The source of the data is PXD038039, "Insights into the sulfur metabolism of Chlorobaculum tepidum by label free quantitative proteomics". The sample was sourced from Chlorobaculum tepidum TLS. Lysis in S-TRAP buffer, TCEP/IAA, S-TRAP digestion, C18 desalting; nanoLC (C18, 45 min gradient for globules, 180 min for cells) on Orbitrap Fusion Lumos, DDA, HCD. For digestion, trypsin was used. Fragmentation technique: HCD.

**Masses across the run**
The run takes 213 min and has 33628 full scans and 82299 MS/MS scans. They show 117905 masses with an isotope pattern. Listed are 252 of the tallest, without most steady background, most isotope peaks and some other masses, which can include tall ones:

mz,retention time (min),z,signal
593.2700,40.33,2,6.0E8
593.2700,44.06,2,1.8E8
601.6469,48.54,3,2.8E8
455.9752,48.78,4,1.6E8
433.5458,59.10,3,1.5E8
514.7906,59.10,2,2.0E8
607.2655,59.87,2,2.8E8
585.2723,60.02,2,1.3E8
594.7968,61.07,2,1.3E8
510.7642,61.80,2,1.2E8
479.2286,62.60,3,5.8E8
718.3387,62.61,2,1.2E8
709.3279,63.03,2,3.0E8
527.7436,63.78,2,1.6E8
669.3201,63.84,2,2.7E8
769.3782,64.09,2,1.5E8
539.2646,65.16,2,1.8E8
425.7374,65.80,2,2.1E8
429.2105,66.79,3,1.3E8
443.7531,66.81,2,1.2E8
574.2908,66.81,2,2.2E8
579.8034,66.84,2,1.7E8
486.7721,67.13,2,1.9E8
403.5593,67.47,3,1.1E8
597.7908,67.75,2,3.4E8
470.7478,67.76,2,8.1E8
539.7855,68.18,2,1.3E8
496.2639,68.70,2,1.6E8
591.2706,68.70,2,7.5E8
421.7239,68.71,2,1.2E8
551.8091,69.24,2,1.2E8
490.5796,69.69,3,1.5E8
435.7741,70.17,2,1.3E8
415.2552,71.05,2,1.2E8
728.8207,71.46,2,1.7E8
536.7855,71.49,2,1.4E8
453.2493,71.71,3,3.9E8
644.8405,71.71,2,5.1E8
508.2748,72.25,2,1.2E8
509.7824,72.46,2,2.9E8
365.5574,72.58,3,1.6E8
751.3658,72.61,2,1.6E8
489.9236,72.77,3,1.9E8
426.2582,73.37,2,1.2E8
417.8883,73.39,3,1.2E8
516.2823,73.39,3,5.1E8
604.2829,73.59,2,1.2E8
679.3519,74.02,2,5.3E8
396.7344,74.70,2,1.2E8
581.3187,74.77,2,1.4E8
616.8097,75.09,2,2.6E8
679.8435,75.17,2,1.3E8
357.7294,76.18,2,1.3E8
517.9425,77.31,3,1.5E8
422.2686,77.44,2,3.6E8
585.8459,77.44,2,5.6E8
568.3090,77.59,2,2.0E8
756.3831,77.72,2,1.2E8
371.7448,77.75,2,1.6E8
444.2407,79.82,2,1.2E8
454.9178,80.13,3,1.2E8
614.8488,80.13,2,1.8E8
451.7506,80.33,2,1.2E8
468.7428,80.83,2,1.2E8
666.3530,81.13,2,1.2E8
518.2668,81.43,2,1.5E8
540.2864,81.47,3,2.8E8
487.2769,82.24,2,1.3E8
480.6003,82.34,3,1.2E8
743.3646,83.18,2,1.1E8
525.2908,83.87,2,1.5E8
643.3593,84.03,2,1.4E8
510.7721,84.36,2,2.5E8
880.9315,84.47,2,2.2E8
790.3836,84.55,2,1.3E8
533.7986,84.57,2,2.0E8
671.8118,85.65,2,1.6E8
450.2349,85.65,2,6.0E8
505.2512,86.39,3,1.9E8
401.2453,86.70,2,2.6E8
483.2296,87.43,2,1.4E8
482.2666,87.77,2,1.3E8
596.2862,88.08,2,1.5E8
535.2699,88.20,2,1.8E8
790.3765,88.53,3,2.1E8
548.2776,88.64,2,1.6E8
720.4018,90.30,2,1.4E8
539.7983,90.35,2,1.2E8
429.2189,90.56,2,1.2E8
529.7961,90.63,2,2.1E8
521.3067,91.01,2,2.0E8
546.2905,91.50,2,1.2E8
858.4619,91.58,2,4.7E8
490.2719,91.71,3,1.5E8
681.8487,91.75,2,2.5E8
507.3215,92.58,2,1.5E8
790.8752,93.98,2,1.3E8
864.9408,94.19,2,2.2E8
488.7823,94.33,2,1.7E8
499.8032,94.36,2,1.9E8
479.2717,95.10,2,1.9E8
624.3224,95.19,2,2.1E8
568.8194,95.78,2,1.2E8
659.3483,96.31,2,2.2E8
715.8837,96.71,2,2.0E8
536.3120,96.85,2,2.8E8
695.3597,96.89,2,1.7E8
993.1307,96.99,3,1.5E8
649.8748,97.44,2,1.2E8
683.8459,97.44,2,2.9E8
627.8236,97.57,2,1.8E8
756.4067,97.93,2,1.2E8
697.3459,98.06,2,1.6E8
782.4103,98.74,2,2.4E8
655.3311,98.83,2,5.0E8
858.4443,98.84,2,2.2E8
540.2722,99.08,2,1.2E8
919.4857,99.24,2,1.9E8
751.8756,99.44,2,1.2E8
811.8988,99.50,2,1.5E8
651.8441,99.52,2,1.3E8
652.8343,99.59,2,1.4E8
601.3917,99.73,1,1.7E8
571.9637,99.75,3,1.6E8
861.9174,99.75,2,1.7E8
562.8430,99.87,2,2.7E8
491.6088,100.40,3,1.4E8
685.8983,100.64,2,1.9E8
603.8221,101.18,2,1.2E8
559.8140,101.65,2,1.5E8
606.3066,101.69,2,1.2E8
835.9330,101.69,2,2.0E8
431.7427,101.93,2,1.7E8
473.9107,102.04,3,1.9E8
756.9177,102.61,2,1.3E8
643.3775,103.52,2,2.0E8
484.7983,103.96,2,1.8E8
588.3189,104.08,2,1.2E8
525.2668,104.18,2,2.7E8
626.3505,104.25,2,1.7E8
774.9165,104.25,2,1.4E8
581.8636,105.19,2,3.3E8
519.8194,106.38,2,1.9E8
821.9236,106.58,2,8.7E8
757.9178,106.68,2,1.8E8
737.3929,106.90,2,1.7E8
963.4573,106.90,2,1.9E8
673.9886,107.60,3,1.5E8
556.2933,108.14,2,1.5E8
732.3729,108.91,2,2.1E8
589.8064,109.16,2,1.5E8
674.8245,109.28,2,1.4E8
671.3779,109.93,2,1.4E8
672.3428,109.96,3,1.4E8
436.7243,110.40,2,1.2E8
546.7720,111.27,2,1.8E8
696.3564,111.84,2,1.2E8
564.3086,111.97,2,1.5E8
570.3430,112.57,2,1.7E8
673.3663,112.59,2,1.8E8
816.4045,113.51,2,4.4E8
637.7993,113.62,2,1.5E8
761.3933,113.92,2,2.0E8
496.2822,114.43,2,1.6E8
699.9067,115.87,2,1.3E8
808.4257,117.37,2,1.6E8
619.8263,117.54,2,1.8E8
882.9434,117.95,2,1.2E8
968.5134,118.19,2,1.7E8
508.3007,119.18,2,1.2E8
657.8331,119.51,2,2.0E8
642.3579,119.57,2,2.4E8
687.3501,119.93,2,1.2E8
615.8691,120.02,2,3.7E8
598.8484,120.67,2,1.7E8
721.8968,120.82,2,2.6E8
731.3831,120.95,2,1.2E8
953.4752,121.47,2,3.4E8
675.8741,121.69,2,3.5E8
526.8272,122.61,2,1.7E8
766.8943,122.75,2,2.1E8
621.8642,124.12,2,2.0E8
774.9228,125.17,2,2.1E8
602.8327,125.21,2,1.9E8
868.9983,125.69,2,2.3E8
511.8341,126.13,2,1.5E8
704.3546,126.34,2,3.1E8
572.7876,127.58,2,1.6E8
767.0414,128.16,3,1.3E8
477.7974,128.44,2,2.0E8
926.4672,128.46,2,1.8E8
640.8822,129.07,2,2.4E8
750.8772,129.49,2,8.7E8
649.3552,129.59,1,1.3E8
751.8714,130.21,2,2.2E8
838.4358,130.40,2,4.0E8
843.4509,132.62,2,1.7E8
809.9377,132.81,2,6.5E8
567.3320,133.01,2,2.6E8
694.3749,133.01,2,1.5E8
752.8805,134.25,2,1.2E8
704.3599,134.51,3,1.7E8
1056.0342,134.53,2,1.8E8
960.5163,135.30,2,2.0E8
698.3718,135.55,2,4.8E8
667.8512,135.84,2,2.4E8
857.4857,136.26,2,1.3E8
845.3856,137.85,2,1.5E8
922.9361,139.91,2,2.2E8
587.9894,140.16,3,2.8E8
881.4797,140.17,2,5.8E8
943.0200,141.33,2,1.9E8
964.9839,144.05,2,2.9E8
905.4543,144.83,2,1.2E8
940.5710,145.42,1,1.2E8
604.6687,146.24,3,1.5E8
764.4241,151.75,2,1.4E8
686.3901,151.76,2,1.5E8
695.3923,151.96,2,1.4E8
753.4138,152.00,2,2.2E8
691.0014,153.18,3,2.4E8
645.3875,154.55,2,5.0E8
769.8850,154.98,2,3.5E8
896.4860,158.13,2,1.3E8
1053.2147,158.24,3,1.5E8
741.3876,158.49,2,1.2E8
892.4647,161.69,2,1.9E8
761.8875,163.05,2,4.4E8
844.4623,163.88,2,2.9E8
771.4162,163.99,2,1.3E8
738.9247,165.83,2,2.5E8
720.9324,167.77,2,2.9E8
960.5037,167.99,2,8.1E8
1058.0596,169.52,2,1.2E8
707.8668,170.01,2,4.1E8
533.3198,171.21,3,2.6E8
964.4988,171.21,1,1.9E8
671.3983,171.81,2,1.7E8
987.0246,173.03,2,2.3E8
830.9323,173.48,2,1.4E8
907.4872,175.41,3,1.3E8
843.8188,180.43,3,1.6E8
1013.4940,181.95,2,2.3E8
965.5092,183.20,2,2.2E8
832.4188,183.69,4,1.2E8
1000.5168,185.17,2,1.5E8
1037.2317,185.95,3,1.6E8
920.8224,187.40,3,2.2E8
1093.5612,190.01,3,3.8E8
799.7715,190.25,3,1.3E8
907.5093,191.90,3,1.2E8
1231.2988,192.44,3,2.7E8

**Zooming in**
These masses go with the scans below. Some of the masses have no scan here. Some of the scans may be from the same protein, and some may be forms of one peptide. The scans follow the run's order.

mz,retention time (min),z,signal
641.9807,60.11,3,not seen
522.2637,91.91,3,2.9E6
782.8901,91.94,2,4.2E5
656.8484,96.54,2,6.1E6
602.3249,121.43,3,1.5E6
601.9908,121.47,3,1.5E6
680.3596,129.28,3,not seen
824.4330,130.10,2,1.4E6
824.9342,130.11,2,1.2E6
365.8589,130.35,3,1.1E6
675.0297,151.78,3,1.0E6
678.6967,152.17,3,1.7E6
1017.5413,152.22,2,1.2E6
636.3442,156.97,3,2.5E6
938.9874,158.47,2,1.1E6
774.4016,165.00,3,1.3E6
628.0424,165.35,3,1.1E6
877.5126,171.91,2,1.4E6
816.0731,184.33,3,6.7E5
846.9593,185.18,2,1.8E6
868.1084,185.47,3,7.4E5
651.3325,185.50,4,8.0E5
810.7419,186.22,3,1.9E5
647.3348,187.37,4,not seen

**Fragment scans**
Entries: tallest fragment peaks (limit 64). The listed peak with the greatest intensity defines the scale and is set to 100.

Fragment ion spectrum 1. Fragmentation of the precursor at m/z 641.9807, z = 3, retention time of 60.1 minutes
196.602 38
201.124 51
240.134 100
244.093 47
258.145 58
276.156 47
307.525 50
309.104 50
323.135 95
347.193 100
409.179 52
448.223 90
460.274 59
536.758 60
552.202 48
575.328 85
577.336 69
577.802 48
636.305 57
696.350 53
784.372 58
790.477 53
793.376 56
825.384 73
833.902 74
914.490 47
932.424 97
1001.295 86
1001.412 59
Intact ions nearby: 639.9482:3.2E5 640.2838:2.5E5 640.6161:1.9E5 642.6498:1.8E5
Proposed peptide: KEVFDTSGKNNDELAEK
Conf.: good
From: Carotenoid phi-ring synthase (crtU, Q8KFK3)
Peak annotations:
y3: 347.193
b2-H2O: 240.134
y8: 932.424
y15++: 833.902
y15-NH3++: 825.384
y4: 460.274
y14++: 784.372
b2: 258.145
p-NH3+++: 636.305
y2: 276.156

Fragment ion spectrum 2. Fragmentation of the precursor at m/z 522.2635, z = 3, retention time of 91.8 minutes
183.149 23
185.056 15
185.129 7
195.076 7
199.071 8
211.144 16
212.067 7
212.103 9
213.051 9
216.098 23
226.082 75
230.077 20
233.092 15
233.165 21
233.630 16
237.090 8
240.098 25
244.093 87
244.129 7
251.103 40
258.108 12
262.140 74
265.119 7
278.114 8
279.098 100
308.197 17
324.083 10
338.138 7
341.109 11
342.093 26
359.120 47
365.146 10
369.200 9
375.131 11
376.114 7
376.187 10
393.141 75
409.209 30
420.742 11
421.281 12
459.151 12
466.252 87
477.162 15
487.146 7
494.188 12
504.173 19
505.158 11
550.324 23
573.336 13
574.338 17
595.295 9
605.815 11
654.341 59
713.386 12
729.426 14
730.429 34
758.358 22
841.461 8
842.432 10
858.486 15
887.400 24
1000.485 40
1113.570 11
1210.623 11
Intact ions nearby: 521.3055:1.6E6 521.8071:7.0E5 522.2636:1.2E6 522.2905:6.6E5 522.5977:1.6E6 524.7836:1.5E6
Proposed peptide: EQPPILEYEPGHR
Conf.: firm
From: Peptide ABC transporter, ATP-binding protein (CT0655, Q8KEN2)
Peak annotations:
y4: 466.252
y11++: 654.341
y8: 1000.485
b2-H2O: 240.098
y7: 887.400
PPILE internal: 550.324
y6: 758.358
PPI internal: 308.197
y4++: 233.630
PPILEY internal: 713.386
PPIL internal: 421.281
b2: 258.108
y10++: 605.815
y10: 1210.623
y9: 1113.570
y5: 595.295
y3: 369.200
b3-NH3: 338.138

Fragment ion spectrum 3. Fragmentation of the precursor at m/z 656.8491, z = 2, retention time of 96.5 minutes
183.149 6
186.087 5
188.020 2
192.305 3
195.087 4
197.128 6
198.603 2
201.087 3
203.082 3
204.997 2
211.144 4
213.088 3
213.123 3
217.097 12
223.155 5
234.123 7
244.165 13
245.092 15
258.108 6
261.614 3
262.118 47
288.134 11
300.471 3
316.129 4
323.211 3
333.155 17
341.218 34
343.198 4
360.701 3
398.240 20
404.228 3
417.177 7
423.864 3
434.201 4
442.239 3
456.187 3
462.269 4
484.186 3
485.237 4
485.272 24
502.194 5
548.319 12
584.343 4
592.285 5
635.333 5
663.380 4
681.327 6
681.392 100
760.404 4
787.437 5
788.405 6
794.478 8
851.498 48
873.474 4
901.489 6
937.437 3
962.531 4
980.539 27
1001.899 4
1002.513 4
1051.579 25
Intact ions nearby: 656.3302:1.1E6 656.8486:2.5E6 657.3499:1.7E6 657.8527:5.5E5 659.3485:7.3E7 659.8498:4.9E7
Proposed peptide: FNAEGLPVSGPPK
Conf.: firm
From: Carotenoid phi-ring synthase (crtU, Q8KFK3)
Peak annotations:
y7: 681.392
y9: 851.498
b2: 262.118
y3: 341.218
y10: 980.539
y11: 1051.579
y5: 485.272
y4: 398.240
b3: 333.155
b2-NH3: 245.092
y2: 244.165
y8: 794.478
a2: 234.123
LP-CO internal: 183.149
PV internal: 197.128
AEG internal: 258.108
b5-NH3: 502.194
NA internal: 186.087
y10-H2O: 962.531
b3-NH3: 316.129
LP internal: 211.144
y6: 584.343
y7-H2O: 663.380
AE internal: 201.087
Likely co-fragmented peptide: SGYQRPVIEGGQM(ox)PIYR (3+, m/z 656.33): y4 548.319, b5 592.285, b7 788.405, b8 901.489

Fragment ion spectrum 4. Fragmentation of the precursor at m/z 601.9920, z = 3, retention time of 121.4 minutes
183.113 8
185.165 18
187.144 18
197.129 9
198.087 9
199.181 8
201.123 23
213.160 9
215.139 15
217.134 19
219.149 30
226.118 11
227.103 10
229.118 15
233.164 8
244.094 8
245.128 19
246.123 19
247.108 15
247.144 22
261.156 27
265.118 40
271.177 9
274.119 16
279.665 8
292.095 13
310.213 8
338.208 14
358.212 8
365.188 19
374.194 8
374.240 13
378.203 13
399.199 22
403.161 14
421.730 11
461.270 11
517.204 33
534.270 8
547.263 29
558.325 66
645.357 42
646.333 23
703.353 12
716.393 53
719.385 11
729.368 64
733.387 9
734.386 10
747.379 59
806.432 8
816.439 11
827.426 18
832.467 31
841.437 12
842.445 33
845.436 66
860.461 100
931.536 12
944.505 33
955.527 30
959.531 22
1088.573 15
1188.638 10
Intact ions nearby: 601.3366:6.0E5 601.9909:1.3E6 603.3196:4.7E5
Proposed peptide: RNFEVTLVEASPSLGGK
Conf.: firm
From: Carotenoid phi-ring synthase (crtU, Q8KFK3)
Peak annotations:
b7: 860.461
y6: 558.325
y9: 845.436
b6-H2O: 729.368
b6: 747.379
y8: 716.393
y7: 645.357
b7-H2O: 842.445
y10: 944.505
a7: 832.467
b4: 547.263
y3: 261.156
VT internal: 201.123
b5: 646.333
b8: 959.531
b6-H2O++: 365.188
y9-H2O: 827.426
TL-CO internal: 187.144
LV-CO internal: 185.165
TL internal: 215.139
EV internal: 229.118
b9: 1088.573
y4: 374.240
a8: 931.536
a6: 719.385
y5: 461.270
b7-H2O++: 421.730
TL-H2O internal: 197.129
LV internal: 213.160
VT-H2O internal: 183.113
y6++: 279.665
b6++: 374.194

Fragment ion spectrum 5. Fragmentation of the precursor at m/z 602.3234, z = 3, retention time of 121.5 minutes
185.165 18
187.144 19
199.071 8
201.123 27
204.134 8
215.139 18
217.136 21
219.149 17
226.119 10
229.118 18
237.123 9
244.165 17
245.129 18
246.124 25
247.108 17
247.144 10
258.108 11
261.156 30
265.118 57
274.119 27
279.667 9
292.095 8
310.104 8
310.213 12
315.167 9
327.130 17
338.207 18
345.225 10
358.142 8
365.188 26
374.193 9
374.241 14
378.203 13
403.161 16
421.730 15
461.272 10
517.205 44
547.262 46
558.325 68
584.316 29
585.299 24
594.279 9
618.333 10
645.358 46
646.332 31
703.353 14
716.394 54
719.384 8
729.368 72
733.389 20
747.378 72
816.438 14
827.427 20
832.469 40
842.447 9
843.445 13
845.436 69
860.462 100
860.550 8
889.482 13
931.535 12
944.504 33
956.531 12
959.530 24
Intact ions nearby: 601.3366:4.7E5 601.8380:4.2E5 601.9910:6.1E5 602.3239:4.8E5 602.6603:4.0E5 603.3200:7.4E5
Proposed peptide: RNFEVTLVEASPSLGGK isolated at M+1
Conf.: firm
From: Carotenoid phi-ring synthase (crtU, Q8KFK3)
Peak annotations:
b7: 860.462
b6-H2O: 729.368
b6: 747.378
y9: 845.436
y6: 558.325
y8: 716.394
y7: 645.358
b4: 547.262
a7: 832.469
y10: 944.504
b5: 646.332
y3: 261.156
VT internal: 201.123
b6-H2O++: 365.188
b8: 959.530
y9-H2O: 827.427
TL-CO internal: 187.144
EV internal: 229.118
TL internal: 215.139
b7-H2O++: 421.730
y4: 374.241
b7-H2O M+1: 843.445
a8: 931.535
y5: 461.272
a5: 618.333
SLGG internal: 315.167
b7-H2O: 842.447
b6++: 374.193
y6++: 279.667
y2: 204.134
a6: 719.384

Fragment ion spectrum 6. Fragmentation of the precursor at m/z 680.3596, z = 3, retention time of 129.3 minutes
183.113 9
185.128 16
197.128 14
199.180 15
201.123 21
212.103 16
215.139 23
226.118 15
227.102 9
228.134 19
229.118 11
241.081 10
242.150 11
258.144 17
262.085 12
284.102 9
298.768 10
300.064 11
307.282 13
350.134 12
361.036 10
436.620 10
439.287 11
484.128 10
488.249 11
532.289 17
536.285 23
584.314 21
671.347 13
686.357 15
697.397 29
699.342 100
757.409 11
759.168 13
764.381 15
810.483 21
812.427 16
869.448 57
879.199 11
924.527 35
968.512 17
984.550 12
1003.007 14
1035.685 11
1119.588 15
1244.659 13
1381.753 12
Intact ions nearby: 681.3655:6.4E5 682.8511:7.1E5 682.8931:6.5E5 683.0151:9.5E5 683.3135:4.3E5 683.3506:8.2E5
Proposed peptide: RQAVELLNM(ox)VGIPNPSER
Conf.: firm
From: Peptide ABC transporter, ATP-binding protein (CT0655, Q8KEN2)
Peak annotations:
y6: 699.342
y8: 869.448
b8: 924.527
b6: 697.397
b9++: 536.285
b7: 810.483
VE-CO internal: 201.123
b5: 584.314
LN internal: 228.134
y9: 968.512
y7: 812.427
PN internal: 212.103
NM(ox) internal: 262.085
y4: 488.249
VE internal: 229.118

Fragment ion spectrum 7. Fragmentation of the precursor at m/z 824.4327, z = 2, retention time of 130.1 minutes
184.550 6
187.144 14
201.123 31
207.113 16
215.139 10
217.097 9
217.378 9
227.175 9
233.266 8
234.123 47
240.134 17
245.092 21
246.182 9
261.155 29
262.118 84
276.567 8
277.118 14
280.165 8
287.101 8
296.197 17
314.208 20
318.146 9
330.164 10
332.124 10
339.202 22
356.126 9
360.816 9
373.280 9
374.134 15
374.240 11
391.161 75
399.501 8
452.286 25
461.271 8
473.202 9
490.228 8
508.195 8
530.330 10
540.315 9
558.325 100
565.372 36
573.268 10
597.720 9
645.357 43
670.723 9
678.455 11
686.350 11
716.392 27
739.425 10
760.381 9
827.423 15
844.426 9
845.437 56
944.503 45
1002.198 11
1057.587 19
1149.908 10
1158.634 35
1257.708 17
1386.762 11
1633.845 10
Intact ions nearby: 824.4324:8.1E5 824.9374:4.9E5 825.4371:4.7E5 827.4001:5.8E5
Against scan 4, this peptide measures about 156.10 Da lighter. Shared peaks include scan 4's y3, y4, y5, y6, y7, y8, y9 and y10. Shifted by that mass: scan 4's b4 to 391.161 (b3 here), b5 to 490.228 (b4 here).
Proposed peptide: NFEVTLVEASPSLGGK
Conf.: firm
From: Carotenoid phi-ring synthase (crtU, Q8KFK3)
Peak annotations:
y6: 558.325
b2: 262.118
b3: 391.161
y9: 845.437
a2: 234.123
y10: 944.503
y7: 645.357
y12: 1158.634
VT internal: 201.123
y3: 261.155
y8: 716.392
b2-NH3: 245.092
VTL internal: 314.208
y11: 1057.587
y13: 1257.708
VTL-H2O internal: 296.197
b3-NH3: 374.134
y9-H2O: 827.423
TL-CO internal: 187.144
FE internal: 277.118
y4: 374.240
b6-H2O: 686.350
b5-H2O: 573.268
TL internal: 215.139
EVT internal: 330.164
y6-H2O: 540.315
b4-NH3: 473.202
y5: 461.271
b4: 490.228

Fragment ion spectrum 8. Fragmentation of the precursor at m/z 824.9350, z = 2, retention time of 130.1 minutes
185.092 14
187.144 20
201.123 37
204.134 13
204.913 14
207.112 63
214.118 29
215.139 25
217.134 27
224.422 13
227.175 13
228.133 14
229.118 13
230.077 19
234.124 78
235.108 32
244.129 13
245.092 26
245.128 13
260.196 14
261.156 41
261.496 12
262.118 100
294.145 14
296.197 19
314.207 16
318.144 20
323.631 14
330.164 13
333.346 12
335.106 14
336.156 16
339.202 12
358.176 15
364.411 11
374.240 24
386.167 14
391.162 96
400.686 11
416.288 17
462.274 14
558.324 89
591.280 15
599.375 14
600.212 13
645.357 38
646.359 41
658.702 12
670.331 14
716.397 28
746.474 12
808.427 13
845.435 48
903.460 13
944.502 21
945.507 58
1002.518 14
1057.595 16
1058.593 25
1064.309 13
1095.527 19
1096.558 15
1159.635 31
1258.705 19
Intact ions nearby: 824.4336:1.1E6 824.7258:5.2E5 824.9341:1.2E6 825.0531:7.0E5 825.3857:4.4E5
Proposed peptide: NFEVTLVEASPSLGGK isolated at M+1
Conf.: firm
From: Carotenoid phi-ring synthase (crtU, Q8KFK3)
Peak annotations:
b2: 262.118
b3: 391.162
y6: 558.324
a2: 234.124
y10 M+1: 945.507
y9: 845.435
y3: 261.156
y7 M+1: 646.359
y7: 645.357
VT internal: 201.123
y8: 716.397
b2-NH3: 245.092
y11 M+1: 1058.593
TL internal: 215.139
y4: 374.240
y10: 944.502
TL-CO internal: 187.144
VTL-H2O internal: 296.197
VTL internal: 314.207
y11: 1057.595
b5: 591.280
SP internal: 185.092
LGG internal: 228.133
EV internal: 229.118
y2: 204.134
EVT internal: 330.164
y3-NH3: 244.129

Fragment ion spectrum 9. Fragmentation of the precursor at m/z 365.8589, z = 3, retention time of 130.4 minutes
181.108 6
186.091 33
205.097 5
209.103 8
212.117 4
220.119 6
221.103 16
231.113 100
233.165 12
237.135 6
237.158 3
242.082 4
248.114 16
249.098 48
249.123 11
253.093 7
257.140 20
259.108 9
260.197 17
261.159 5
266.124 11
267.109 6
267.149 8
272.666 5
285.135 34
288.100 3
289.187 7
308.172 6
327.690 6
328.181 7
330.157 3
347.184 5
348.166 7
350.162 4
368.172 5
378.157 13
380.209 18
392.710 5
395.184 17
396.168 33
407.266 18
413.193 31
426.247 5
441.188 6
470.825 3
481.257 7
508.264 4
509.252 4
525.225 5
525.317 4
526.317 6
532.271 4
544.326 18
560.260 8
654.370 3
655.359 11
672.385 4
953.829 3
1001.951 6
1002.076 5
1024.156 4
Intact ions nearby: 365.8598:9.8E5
Proposed peptide: EFFQHFLK
Conf.: good
From: Carotenoid phi-ring synthase (crtU, Q8KFK3)
Peak annotations:
y3: 407.266
y4: 544.326
y2: 260.197
y5-NH3: 655.359
a2: 249.123
b2-H2O: 259.108
y5-NH3++: 328.181
y4-H2O: 526.317
y4++: 272.666
y5: 672.385

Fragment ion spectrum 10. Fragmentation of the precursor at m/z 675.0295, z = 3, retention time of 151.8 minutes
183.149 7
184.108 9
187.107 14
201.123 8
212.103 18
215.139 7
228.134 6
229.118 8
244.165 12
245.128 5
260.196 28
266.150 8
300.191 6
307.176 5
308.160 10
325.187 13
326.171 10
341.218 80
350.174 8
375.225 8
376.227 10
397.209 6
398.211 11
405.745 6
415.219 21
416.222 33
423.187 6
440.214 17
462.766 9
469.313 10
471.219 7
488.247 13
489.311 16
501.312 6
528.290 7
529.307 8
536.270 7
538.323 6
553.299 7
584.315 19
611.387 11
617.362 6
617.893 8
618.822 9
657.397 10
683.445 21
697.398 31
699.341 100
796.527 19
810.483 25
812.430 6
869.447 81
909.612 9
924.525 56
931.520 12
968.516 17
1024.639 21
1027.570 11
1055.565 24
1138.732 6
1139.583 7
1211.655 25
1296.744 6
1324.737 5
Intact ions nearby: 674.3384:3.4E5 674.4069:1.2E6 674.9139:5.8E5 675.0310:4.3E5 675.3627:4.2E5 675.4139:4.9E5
Relative to scan 6, this peptide measures about 15.99 Da lighter. The peaks in common include that scan's b6, b7, b8, y4, y6, y7, y8 and y9. Shifted by that mass, divided by the ion's charge: scan 6's b9++ to 528.290.
Proposed peptide: RQAVELLNMVGIPNPSER
Conf.: firm
From: Peptide ABC transporter, ATP-binding protein (CT0655, Q8KEN2)
Peak annotations:
y6: 699.341
y8: 869.447
LLN internal: 341.218
b8: 924.525
b6: 697.398
b11: 1211.655
b7: 810.483
b9: 1055.565
b5: 584.315
PN internal: 212.103
y9: 968.516
y4: 488.247
IPN internal: 325.187
a9: 1027.570
b8++: 462.766
PN-CO internal: 184.108
VE-CO internal: 201.123
y6++: 350.174
VE internal: 229.118
b9++: 528.290
y4-NH3: 471.219
y7: 812.430
LN internal: 228.134
b7++: 405.745
a12: 1296.744
b12: 1324.737

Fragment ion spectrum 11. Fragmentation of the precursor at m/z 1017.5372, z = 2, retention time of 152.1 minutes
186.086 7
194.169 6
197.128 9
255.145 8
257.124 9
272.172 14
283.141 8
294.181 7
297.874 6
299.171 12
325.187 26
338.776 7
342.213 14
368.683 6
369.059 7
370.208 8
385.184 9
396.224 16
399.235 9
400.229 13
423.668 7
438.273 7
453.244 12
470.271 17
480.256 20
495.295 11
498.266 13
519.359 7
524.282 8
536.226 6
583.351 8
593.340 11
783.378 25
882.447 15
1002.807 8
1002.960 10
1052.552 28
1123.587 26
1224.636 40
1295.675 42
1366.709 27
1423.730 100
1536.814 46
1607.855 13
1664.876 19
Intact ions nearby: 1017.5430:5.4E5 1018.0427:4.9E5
Proposed peptide: AGIGAGALGAATAGLVGYYQPR
Conf.: firm
From: Carotenoid phi-ring synthase (crtU, Q8KFK3)
Peak annotations:
y14: 1423.730
y15: 1536.814
y12: 1295.675
y11: 1224.636
y9: 1052.552
y13: 1366.709
y10: 1123.587
y6: 783.378
b7-H2O: 480.256
y17: 1664.876
a7: 470.271
y7: 882.447
y2: 272.172
a5: 342.213
y16: 1607.855
y3: 400.229
b7: 498.266
b4: 299.171
b8-H2O: 593.340
GAGA internal: 257.124
b5: 370.208
y2-NH3: 255.145
GAG internal: 186.086

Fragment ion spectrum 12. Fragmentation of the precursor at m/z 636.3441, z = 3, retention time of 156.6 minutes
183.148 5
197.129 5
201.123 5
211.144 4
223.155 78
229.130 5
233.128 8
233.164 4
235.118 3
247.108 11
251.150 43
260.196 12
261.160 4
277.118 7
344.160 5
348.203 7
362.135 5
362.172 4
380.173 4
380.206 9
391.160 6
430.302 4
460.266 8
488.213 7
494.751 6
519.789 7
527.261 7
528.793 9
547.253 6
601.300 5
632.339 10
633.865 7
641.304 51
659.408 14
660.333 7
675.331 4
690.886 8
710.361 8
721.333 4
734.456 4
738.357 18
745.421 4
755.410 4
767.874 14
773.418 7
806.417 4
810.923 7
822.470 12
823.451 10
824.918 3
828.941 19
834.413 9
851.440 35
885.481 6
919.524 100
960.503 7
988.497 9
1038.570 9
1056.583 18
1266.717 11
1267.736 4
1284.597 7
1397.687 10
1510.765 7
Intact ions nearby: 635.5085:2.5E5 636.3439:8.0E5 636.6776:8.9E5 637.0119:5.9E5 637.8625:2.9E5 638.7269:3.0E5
Proposed peptide: HIFENPLHPYTQGLLK
Conf.: firm
From: Peptide ABC transporter, ATP-binding protein (CT0655, Q8KEN2)
Peak annotations:
y8: 919.524
a2: 223.155
b5: 641.304
b2: 251.150
b7: 851.440
y14++: 828.941
y9: 1056.583
b6: 738.357
y6: 659.408
b13++: 767.874
y7: 822.470
y2: 260.196
y11: 1266.717
y9++: 528.793
y9-H2O: 1038.570
b8: 988.497
b7-NH3: 834.413
b3-H2O: 380.206
y8++: 460.266
y12++: 690.886
a6: 710.361
PLH internal: 348.203
FENP internal: 488.213
FE internal: 277.118
b4: 527.261
y11++: 633.865
a8: 960.503
y9-H2O++: 519.789
PYTQGL internal: 660.333
PYTQG internal: 547.253
FEN internal: 391.160
b8++: 494.751
y15++: 885.481
PL-CO internal: 183.148
PYT-H2O internal: 344.160
PL internal: 211.144
y13++: 755.410
IF-CO internal: 233.164
b11++: 675.331
PYT internal: 362.172
b6-NH3: 721.333
y4: 430.302
IF internal: 261.160
HP internal: 235.118

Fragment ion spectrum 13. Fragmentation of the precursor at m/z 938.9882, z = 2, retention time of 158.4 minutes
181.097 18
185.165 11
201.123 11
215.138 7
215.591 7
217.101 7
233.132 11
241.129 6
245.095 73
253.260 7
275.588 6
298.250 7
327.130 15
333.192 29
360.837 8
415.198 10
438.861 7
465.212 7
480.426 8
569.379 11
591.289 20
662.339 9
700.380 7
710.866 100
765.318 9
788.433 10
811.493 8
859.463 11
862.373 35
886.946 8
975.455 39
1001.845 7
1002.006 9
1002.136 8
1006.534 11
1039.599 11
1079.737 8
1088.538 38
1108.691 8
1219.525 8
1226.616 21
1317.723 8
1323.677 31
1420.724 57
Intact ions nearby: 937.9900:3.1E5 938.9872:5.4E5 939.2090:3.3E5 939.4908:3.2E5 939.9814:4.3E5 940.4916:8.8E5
Proposed peptide: LVPM(ox)PPGYFAGGDILWK
Conf.: good
From: Peptide ABC transporter, ATP-binding protein (CT0655, Q8KEN2)
Peak annotations:
y13++: 710.866
y13: 1420.724
y12: 1323.677
y2: 333.192
y11: 1226.616
y8: 859.463
a2: 185.165
y9: 1006.534
PPGY internal: 415.198
y7: 788.433
y12++: 662.339
PGYF internal: 465.212

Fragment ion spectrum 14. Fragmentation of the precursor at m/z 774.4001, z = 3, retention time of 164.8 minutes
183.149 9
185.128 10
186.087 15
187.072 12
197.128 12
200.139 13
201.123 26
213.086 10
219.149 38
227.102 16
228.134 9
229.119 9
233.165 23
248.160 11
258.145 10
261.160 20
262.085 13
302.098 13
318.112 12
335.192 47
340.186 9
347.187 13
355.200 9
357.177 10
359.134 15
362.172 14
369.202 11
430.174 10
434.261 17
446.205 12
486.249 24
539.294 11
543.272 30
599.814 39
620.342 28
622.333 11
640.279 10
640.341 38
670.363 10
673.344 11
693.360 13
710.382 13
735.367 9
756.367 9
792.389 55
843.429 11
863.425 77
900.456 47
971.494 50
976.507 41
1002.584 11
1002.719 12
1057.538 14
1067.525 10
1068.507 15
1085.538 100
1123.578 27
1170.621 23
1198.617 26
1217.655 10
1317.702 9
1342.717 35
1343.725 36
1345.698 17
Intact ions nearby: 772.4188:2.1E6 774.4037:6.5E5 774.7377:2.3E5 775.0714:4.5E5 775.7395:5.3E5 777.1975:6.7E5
Proposed peptide: RPGVETPYANLFLAGDWVSTK
Conf.: firm
From: Carotenoid phi-ring synthase (crtU, Q8KFK3)
Peak annotations:
b10: 1085.538
y8: 863.425
y7: 792.389
b9: 971.494
y3: 335.192
b8: 900.456
y9: 976.507
b11++: 599.814
b6: 640.341
b10++: 543.272
y5: 620.342
y10: 1123.578
b11: 1198.617
VE-CO internal: 201.123
b9++: 486.249
LF-CO internal: 233.165
a11: 1170.621
LF internal: 261.160
y4: 434.261
b12: 1345.698
b10-NH3: 1068.507
AN internal: 186.087
GDW internal: 359.134
a10: 1057.538
TPY internal: 362.172
NL-CO internal: 200.139
PYAN internal: 446.205
b12++: 673.344
y2: 248.160
b5: 539.294
b7++: 369.202
b6-H2O: 622.333
AGDW internal: 430.174
LA internal: 185.128
LAGD internal: 357.177
b10-H2O: 1067.525
NL internal: 228.134
VE internal: 229.119
a12: 1317.702
y6: 735.367

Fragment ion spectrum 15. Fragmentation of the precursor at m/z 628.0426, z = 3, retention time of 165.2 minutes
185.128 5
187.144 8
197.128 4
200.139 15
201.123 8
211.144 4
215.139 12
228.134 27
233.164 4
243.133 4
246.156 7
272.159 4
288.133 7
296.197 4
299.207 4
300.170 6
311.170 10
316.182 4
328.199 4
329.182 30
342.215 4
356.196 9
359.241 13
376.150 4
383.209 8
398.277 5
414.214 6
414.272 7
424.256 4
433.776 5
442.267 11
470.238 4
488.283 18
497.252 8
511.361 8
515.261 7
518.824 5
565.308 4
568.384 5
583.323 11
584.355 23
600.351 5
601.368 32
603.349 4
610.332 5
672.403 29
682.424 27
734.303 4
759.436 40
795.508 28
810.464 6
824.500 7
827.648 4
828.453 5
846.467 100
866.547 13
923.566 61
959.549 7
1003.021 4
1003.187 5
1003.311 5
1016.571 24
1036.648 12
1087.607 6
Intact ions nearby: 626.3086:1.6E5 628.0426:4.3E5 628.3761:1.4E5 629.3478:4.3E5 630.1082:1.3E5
Proposed peptide: KAVVIGGGLAGISSALELAR
Conf.: firm
From: Carotenoid phi-ring synthase (crtU, Q8KFK3)
Peak annotations:
y8: 846.467
b11: 923.566
y7: 759.436
y5: 601.368
AGIS internal: 329.182
y6: 672.403
b9: 795.508
IGG internal: 228.134
b8: 682.424
y10: 1016.571
y4: 488.283
b2: 200.139
b10: 866.547
y3: 359.241
LE-CO internal: 215.139
b12: 1036.648
IS internal: 201.123
b5: 511.361
y9: 959.549
y2: 246.156
y11: 1087.607
b18-NH3++: 810.464
b6: 568.384
b4: 398.277
LA internal: 185.128
b10++: 433.776
b12++: 518.824
y8-H2O: 828.453
LE internal: 243.133
SAL internal: 272.159
y3-NH3: 342.215
b3: 299.207

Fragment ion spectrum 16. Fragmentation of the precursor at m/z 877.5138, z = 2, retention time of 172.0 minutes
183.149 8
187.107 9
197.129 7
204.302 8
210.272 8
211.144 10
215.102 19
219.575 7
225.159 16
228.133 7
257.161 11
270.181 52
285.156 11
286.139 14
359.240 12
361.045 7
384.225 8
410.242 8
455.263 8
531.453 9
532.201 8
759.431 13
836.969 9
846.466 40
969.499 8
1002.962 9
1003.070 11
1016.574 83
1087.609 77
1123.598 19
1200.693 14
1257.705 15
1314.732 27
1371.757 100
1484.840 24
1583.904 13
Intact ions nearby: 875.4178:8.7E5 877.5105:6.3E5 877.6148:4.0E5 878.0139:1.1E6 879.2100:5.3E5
Relative to scan 15, the neutral mass is about 128.09 Da lighter. Recurring here: scan 15's y3, y7, y8, y10 and y11. Shifted by that mass: that scan's b4 to 270.181 (b3 here).
Proposed peptide: AVVIGGGLAGISSALELAR
Conf.: firm
From: Carotenoid phi-ring synthase (crtU, Q8KFK3)
Peak annotations:
y15: 1371.757
y10: 1016.574
y11: 1087.609
b3: 270.181
y8: 846.466
y14: 1314.732
y16: 1484.840
y13: 1257.705
y12: 1200.693
y7: 759.431
y17: 1583.904
y3: 359.240
IGGG internal: 285.156
IGG internal: 228.133

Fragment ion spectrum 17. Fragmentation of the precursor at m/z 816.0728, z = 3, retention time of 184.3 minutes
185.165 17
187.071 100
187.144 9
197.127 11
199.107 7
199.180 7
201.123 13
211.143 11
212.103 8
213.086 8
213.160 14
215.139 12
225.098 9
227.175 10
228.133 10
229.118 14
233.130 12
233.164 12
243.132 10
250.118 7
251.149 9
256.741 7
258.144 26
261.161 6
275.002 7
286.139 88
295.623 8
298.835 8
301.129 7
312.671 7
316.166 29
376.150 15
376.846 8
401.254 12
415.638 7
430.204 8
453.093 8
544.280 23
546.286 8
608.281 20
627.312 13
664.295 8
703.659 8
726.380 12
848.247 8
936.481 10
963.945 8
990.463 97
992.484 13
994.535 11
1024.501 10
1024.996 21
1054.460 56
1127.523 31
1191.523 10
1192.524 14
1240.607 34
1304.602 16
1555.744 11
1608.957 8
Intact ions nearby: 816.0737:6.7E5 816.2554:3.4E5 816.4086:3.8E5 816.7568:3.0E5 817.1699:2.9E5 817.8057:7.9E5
Proposed peptide: GEVLPAFIDTVLHPFSDATM(ox)NR
Conf.: good
From: Carotenoid phi-ring synthase (crtU, Q8KFK3)
Peak annotations:
b2: 187.071
y9-CH4SO: 990.463
b3: 286.139
y9: 1054.460
y11-CH4SO: 1240.607
y10-CH4SO: 1127.523
PAF internal: 316.166
a3: 258.144
y5-CH4SO: 544.280
y18++ M+1: 1024.996
y5: 608.281
y11: 1304.602
y10 M+1: 1192.524
y14-CH4SO: 1555.744
y10: 1191.523
y18++: 1024.501

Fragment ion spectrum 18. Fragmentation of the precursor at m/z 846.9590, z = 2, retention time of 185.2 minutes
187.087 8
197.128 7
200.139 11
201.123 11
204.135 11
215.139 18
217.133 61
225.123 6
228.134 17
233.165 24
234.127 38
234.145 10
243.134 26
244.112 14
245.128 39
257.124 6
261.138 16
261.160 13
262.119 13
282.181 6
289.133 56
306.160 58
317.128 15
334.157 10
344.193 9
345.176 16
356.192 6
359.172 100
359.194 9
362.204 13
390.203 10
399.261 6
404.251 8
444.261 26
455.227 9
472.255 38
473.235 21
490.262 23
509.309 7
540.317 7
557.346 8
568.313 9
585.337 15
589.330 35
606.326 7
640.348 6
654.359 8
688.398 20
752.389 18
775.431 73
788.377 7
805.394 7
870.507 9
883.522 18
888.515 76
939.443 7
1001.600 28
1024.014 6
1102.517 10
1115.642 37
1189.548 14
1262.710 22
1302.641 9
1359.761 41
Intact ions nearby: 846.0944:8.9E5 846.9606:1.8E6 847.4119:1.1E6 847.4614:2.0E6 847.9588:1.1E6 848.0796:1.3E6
Proposed peptide: WFPFNILSVVQQSK
Conf.: firm
From: Carotenoid phi-ring synthase (crtU, Q8KFK3)
Peak annotations:
PFN internal: 359.172
y8: 888.515
y7: 775.431
FP-CO internal: 217.133
a2: 306.160
y12: 1359.761
FP internal: 245.128
y4-H2O: 472.255
y10: 1115.642
y5: 589.330
y9: 1001.600
y4: 490.262
y11: 1262.710
y4-NH3: 473.235
y6: 688.398
NI internal: 228.134
y3-NH3: 345.176
PFNIL internal: 585.337
y3: 362.204
FN internal: 262.119
LS internal: 201.123
NI-CO internal: 200.139
b2: 334.157
y2: 234.145
y3-H2O: 344.193
y8-H2O: 870.507
b6-NH3: 788.377
LSVV internal: 399.261
VQQ internal: 356.192
QQ internal: 257.124

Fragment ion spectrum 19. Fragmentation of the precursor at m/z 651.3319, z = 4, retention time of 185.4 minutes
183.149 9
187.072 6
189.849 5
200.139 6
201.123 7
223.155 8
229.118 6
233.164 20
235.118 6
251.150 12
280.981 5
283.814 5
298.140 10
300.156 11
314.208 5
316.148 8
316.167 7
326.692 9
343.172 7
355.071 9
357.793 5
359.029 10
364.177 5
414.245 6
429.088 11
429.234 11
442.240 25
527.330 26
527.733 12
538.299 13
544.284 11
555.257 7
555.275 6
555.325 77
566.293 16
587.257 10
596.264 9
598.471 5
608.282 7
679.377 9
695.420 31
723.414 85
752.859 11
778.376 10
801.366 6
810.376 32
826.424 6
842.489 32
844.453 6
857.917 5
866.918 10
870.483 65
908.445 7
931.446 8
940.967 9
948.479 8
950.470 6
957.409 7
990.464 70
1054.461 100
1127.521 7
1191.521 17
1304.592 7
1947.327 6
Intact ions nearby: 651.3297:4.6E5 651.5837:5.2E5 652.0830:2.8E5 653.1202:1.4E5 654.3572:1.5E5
Compared with scan 17, this peptide measures about 156.10 Da heavier. Shared peaks include scan 17's y5, y9, y10 and y11. Moved by the same mass: scan 17's b2 to 343.172 (b3 here), b3 to 442.240 (b4 here).
Proposed peptide: RGEVLPAFIDTVLHPFSDATM(ox)NR
Conf.: firm
From: Carotenoid phi-ring synthase (crtU, Q8KFK3)
Peak annotations:
y9: 1054.461
b7: 723.414
b5: 555.325
y9-CH4SO: 990.464
b8: 870.483
a8: 842.489
y14++: 810.376
a7: 695.420
a5: 527.330
b4: 442.240
y10: 1191.521
b5-NH3: 538.299
LH internal: 251.150
y9++: 527.733
IDTV internal: 429.234
y5-CH4SO: 544.284
y13++: 752.859
y14-CH4SO++: 778.376
y10-H2O++: 587.257
y15++: 866.918
DTV-H2O internal: 298.140
b6++: 326.692
y10++: 596.264
y16-H2O++: 931.446
DTV internal: 316.148
LH-CO internal: 223.155
y8: 957.409
y10-CH4SO: 1127.521
y5: 608.282
TV internal: 201.123
b3: 343.172
PAF internal: 316.167
y11: 1304.592
a4: 414.245
HP internal: 235.118
EV internal: 229.118
GE internal: 187.072
y14-H2O++: 801.366
y15-H2O++: 857.917
TVL internal: 314.208

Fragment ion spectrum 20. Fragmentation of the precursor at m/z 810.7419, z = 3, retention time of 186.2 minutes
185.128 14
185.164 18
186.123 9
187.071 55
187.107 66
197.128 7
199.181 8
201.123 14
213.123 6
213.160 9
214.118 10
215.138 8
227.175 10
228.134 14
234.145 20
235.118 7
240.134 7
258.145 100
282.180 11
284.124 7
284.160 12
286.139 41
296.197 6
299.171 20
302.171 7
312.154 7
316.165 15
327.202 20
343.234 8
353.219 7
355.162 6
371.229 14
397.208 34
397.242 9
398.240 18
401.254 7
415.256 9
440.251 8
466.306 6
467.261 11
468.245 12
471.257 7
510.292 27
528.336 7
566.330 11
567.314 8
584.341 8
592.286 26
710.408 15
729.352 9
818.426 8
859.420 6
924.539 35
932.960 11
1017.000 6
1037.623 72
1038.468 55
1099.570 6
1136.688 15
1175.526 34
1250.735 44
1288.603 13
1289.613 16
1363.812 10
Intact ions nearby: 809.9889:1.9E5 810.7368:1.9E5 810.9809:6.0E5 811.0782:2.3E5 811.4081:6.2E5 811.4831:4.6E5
Relative to scan 17, this peptide measures about 15.99 Da lighter. The peaks in common include scan 17's b2 and b3. Shifted by that mass: scan 17's y5 to 592.286, y9 to 1038.468, y10 to 1175.526, y11 to 1288.603.
Proposed peptide: GEVLPAFIDTVLHPFSDATMNR
Conf.: good
From: Carotenoid phi-ring synthase (crtU, Q8KFK3)
Peak annotations:
a3: 258.145
b2: 187.071
y9: 1038.468
b3: 286.139
y10: 1175.526
y5: 592.286
y11 M+1: 1289.613
PAF internal: 316.165
y11: 1288.603
LPA internal: 282.180
b6: 567.314
Likely co-fragmented peptide: SVAINVLLTSLLYSK (2+, m/z 810.98): b2 187.107, y2 234.145, b4 371.229, y3 397.208, y4 510.292, b6 584.341, y6 710.408, y8 924.539, y9 1037.623, y10 1136.688, y11 1250.735, y12 1363.812

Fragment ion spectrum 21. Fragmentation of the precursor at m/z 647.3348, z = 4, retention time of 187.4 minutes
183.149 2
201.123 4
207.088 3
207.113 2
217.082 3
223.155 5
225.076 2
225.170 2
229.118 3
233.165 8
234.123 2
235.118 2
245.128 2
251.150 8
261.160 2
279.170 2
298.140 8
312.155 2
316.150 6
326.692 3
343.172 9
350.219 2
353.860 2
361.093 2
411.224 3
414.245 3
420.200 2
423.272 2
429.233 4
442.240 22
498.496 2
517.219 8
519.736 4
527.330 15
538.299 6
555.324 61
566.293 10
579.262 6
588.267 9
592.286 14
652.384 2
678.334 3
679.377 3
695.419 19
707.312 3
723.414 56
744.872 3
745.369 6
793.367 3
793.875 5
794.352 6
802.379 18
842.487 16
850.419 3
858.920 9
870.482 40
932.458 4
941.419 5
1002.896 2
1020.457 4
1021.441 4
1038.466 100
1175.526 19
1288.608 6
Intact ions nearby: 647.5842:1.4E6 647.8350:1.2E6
Compared with scan 19, the neutral mass is about 15.99 Da lighter. The peaks in common include scan 19's b3, b4, b5, b6++, b7 and b8. Moved by the same mass, divided by the ion's charge: scan 19's y5 to 592.286, y8 to 941.419, y9 to 1038.466, y9++ to 519.736, y10 to 1175.526.
Proposed peptide: RGEVLPAFIDTVLHPFSDATMNR
Conf.: firm
From: Carotenoid phi-ring synthase (crtU, Q8KFK3)
Peak annotations:
y9: 1038.466
b5: 555.324
b7: 723.414
b8: 870.482
b4: 442.240
a7: 695.419
y10: 1175.526
y14++: 802.379
a8: 842.487
a5: 527.330
y5: 592.286
y15++: 858.920
y10++: 588.267
b3: 343.172
FI-CO internal: 233.165
DTV-H2O internal: 298.140
LH internal: 251.150
b5-NH3: 538.299
y11: 1288.608
y7: 794.352
DTV internal: 316.150
y10-H2O++: 579.262
y14-H2O++ M+1: 793.875
y8: 941.419
LH-CO internal: 223.155
y16++: 932.458
y9-NH3: 1021.441
TV internal: 201.123
y9++: 519.736
IDTV internal: 429.233
y9-H2O: 1020.457
b6++: 326.692
EV internal: 229.118
y13++: 744.872
a4: 414.245
y14-H2O++: 793.367
DT internal: 217.082
y6: 707.312
FI internal: 261.160
HP internal: 235.118
PF internal: 245.128
y3: 420.200
VLH internal: 350.219

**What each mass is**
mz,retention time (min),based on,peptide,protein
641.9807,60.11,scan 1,KEVFDTSGKNNDELAEK,crtU
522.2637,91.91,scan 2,EQPPILEYEPGHR,"Peptide ABC transporter, ATP-binding protein (Q8KEN2)"
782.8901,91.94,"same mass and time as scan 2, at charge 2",EQPPILEYEPGHR,"Peptide ABC transporter, ATP-binding protein (Q8KEN2)"
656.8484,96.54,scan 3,FNAEGLPVSGPPK,crtU
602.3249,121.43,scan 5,RNFEVTLVEASPSLGGK isolated at M+1,crtU
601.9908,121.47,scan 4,RNFEVTLVEASPSLGGK,crtU
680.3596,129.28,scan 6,RQAVELLNM(ox)VGIPNPSER,"Peptide ABC transporter, ATP-binding protein (Q8KEN2)"
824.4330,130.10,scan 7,NFEVTLVEASPSLGGK,crtU
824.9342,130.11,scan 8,NFEVTLVEASPSLGGK isolated at M+1,crtU
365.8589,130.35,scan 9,EFFQHFLK,crtU
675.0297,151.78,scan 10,RQAVELLNMVGIPNPSER,"Peptide ABC transporter, ATP-binding protein (Q8KEN2)"
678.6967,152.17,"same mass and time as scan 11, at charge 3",AGIGAGALGAATAGLVGYYQPR,crtU
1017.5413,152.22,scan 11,AGIGAGALGAATAGLVGYYQPR,crtU
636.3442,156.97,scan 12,HIFENPLHPYTQGLLK,"Peptide ABC transporter, ATP-binding protein (Q8KEN2)"
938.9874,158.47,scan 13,LVPM(ox)PPGYFAGGDILWK,"Peptide ABC transporter, ATP-binding protein (Q8KEN2)"
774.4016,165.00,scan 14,RPGVETPYANLFLAGDWVSTK,crtU
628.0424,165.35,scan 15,KAVVIGGGLAGISSALELAR,crtU
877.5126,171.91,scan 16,AVVIGGGLAGISSALELAR,crtU
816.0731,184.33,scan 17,GEVLPAFIDTVLHPFSDATM(ox)NR,crtU
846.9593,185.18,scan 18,WFPFNILSVVQQSK,crtU
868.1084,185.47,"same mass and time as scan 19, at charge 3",RGEVLPAFIDTVLHPFSDATM(ox)NR,crtU
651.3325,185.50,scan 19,RGEVLPAFIDTVLHPFSDATM(ox)NR,crtU
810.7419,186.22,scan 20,GEVLPAFIDTVLHPFSDATMNR,crtU
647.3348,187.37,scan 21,RGEVLPAFIDTVLHPFSDATMNR,crtU

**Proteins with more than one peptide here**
- Scans 1, 3, 4, 5, 7, 8, 9, 11, 14, 15, 16, 17, 18, 19, 20 and 21: 12 peptides of Carotenoid phi-ring synthase (crtU, Q8KFK3). These scans cover residues 5-12, 14-52, 58-94, 161-174, 217-239, 387-399 and 586-606 of its 647 residues.
- Scans 2, 6, 10, 12 and 13: 4 peptides of Peptide ABC transporter, ATP-binding protein (CT0655, Q8KEN2). These scans cover residues 57-73, 131-148, 242-257 and 302-314 of its 321 residues.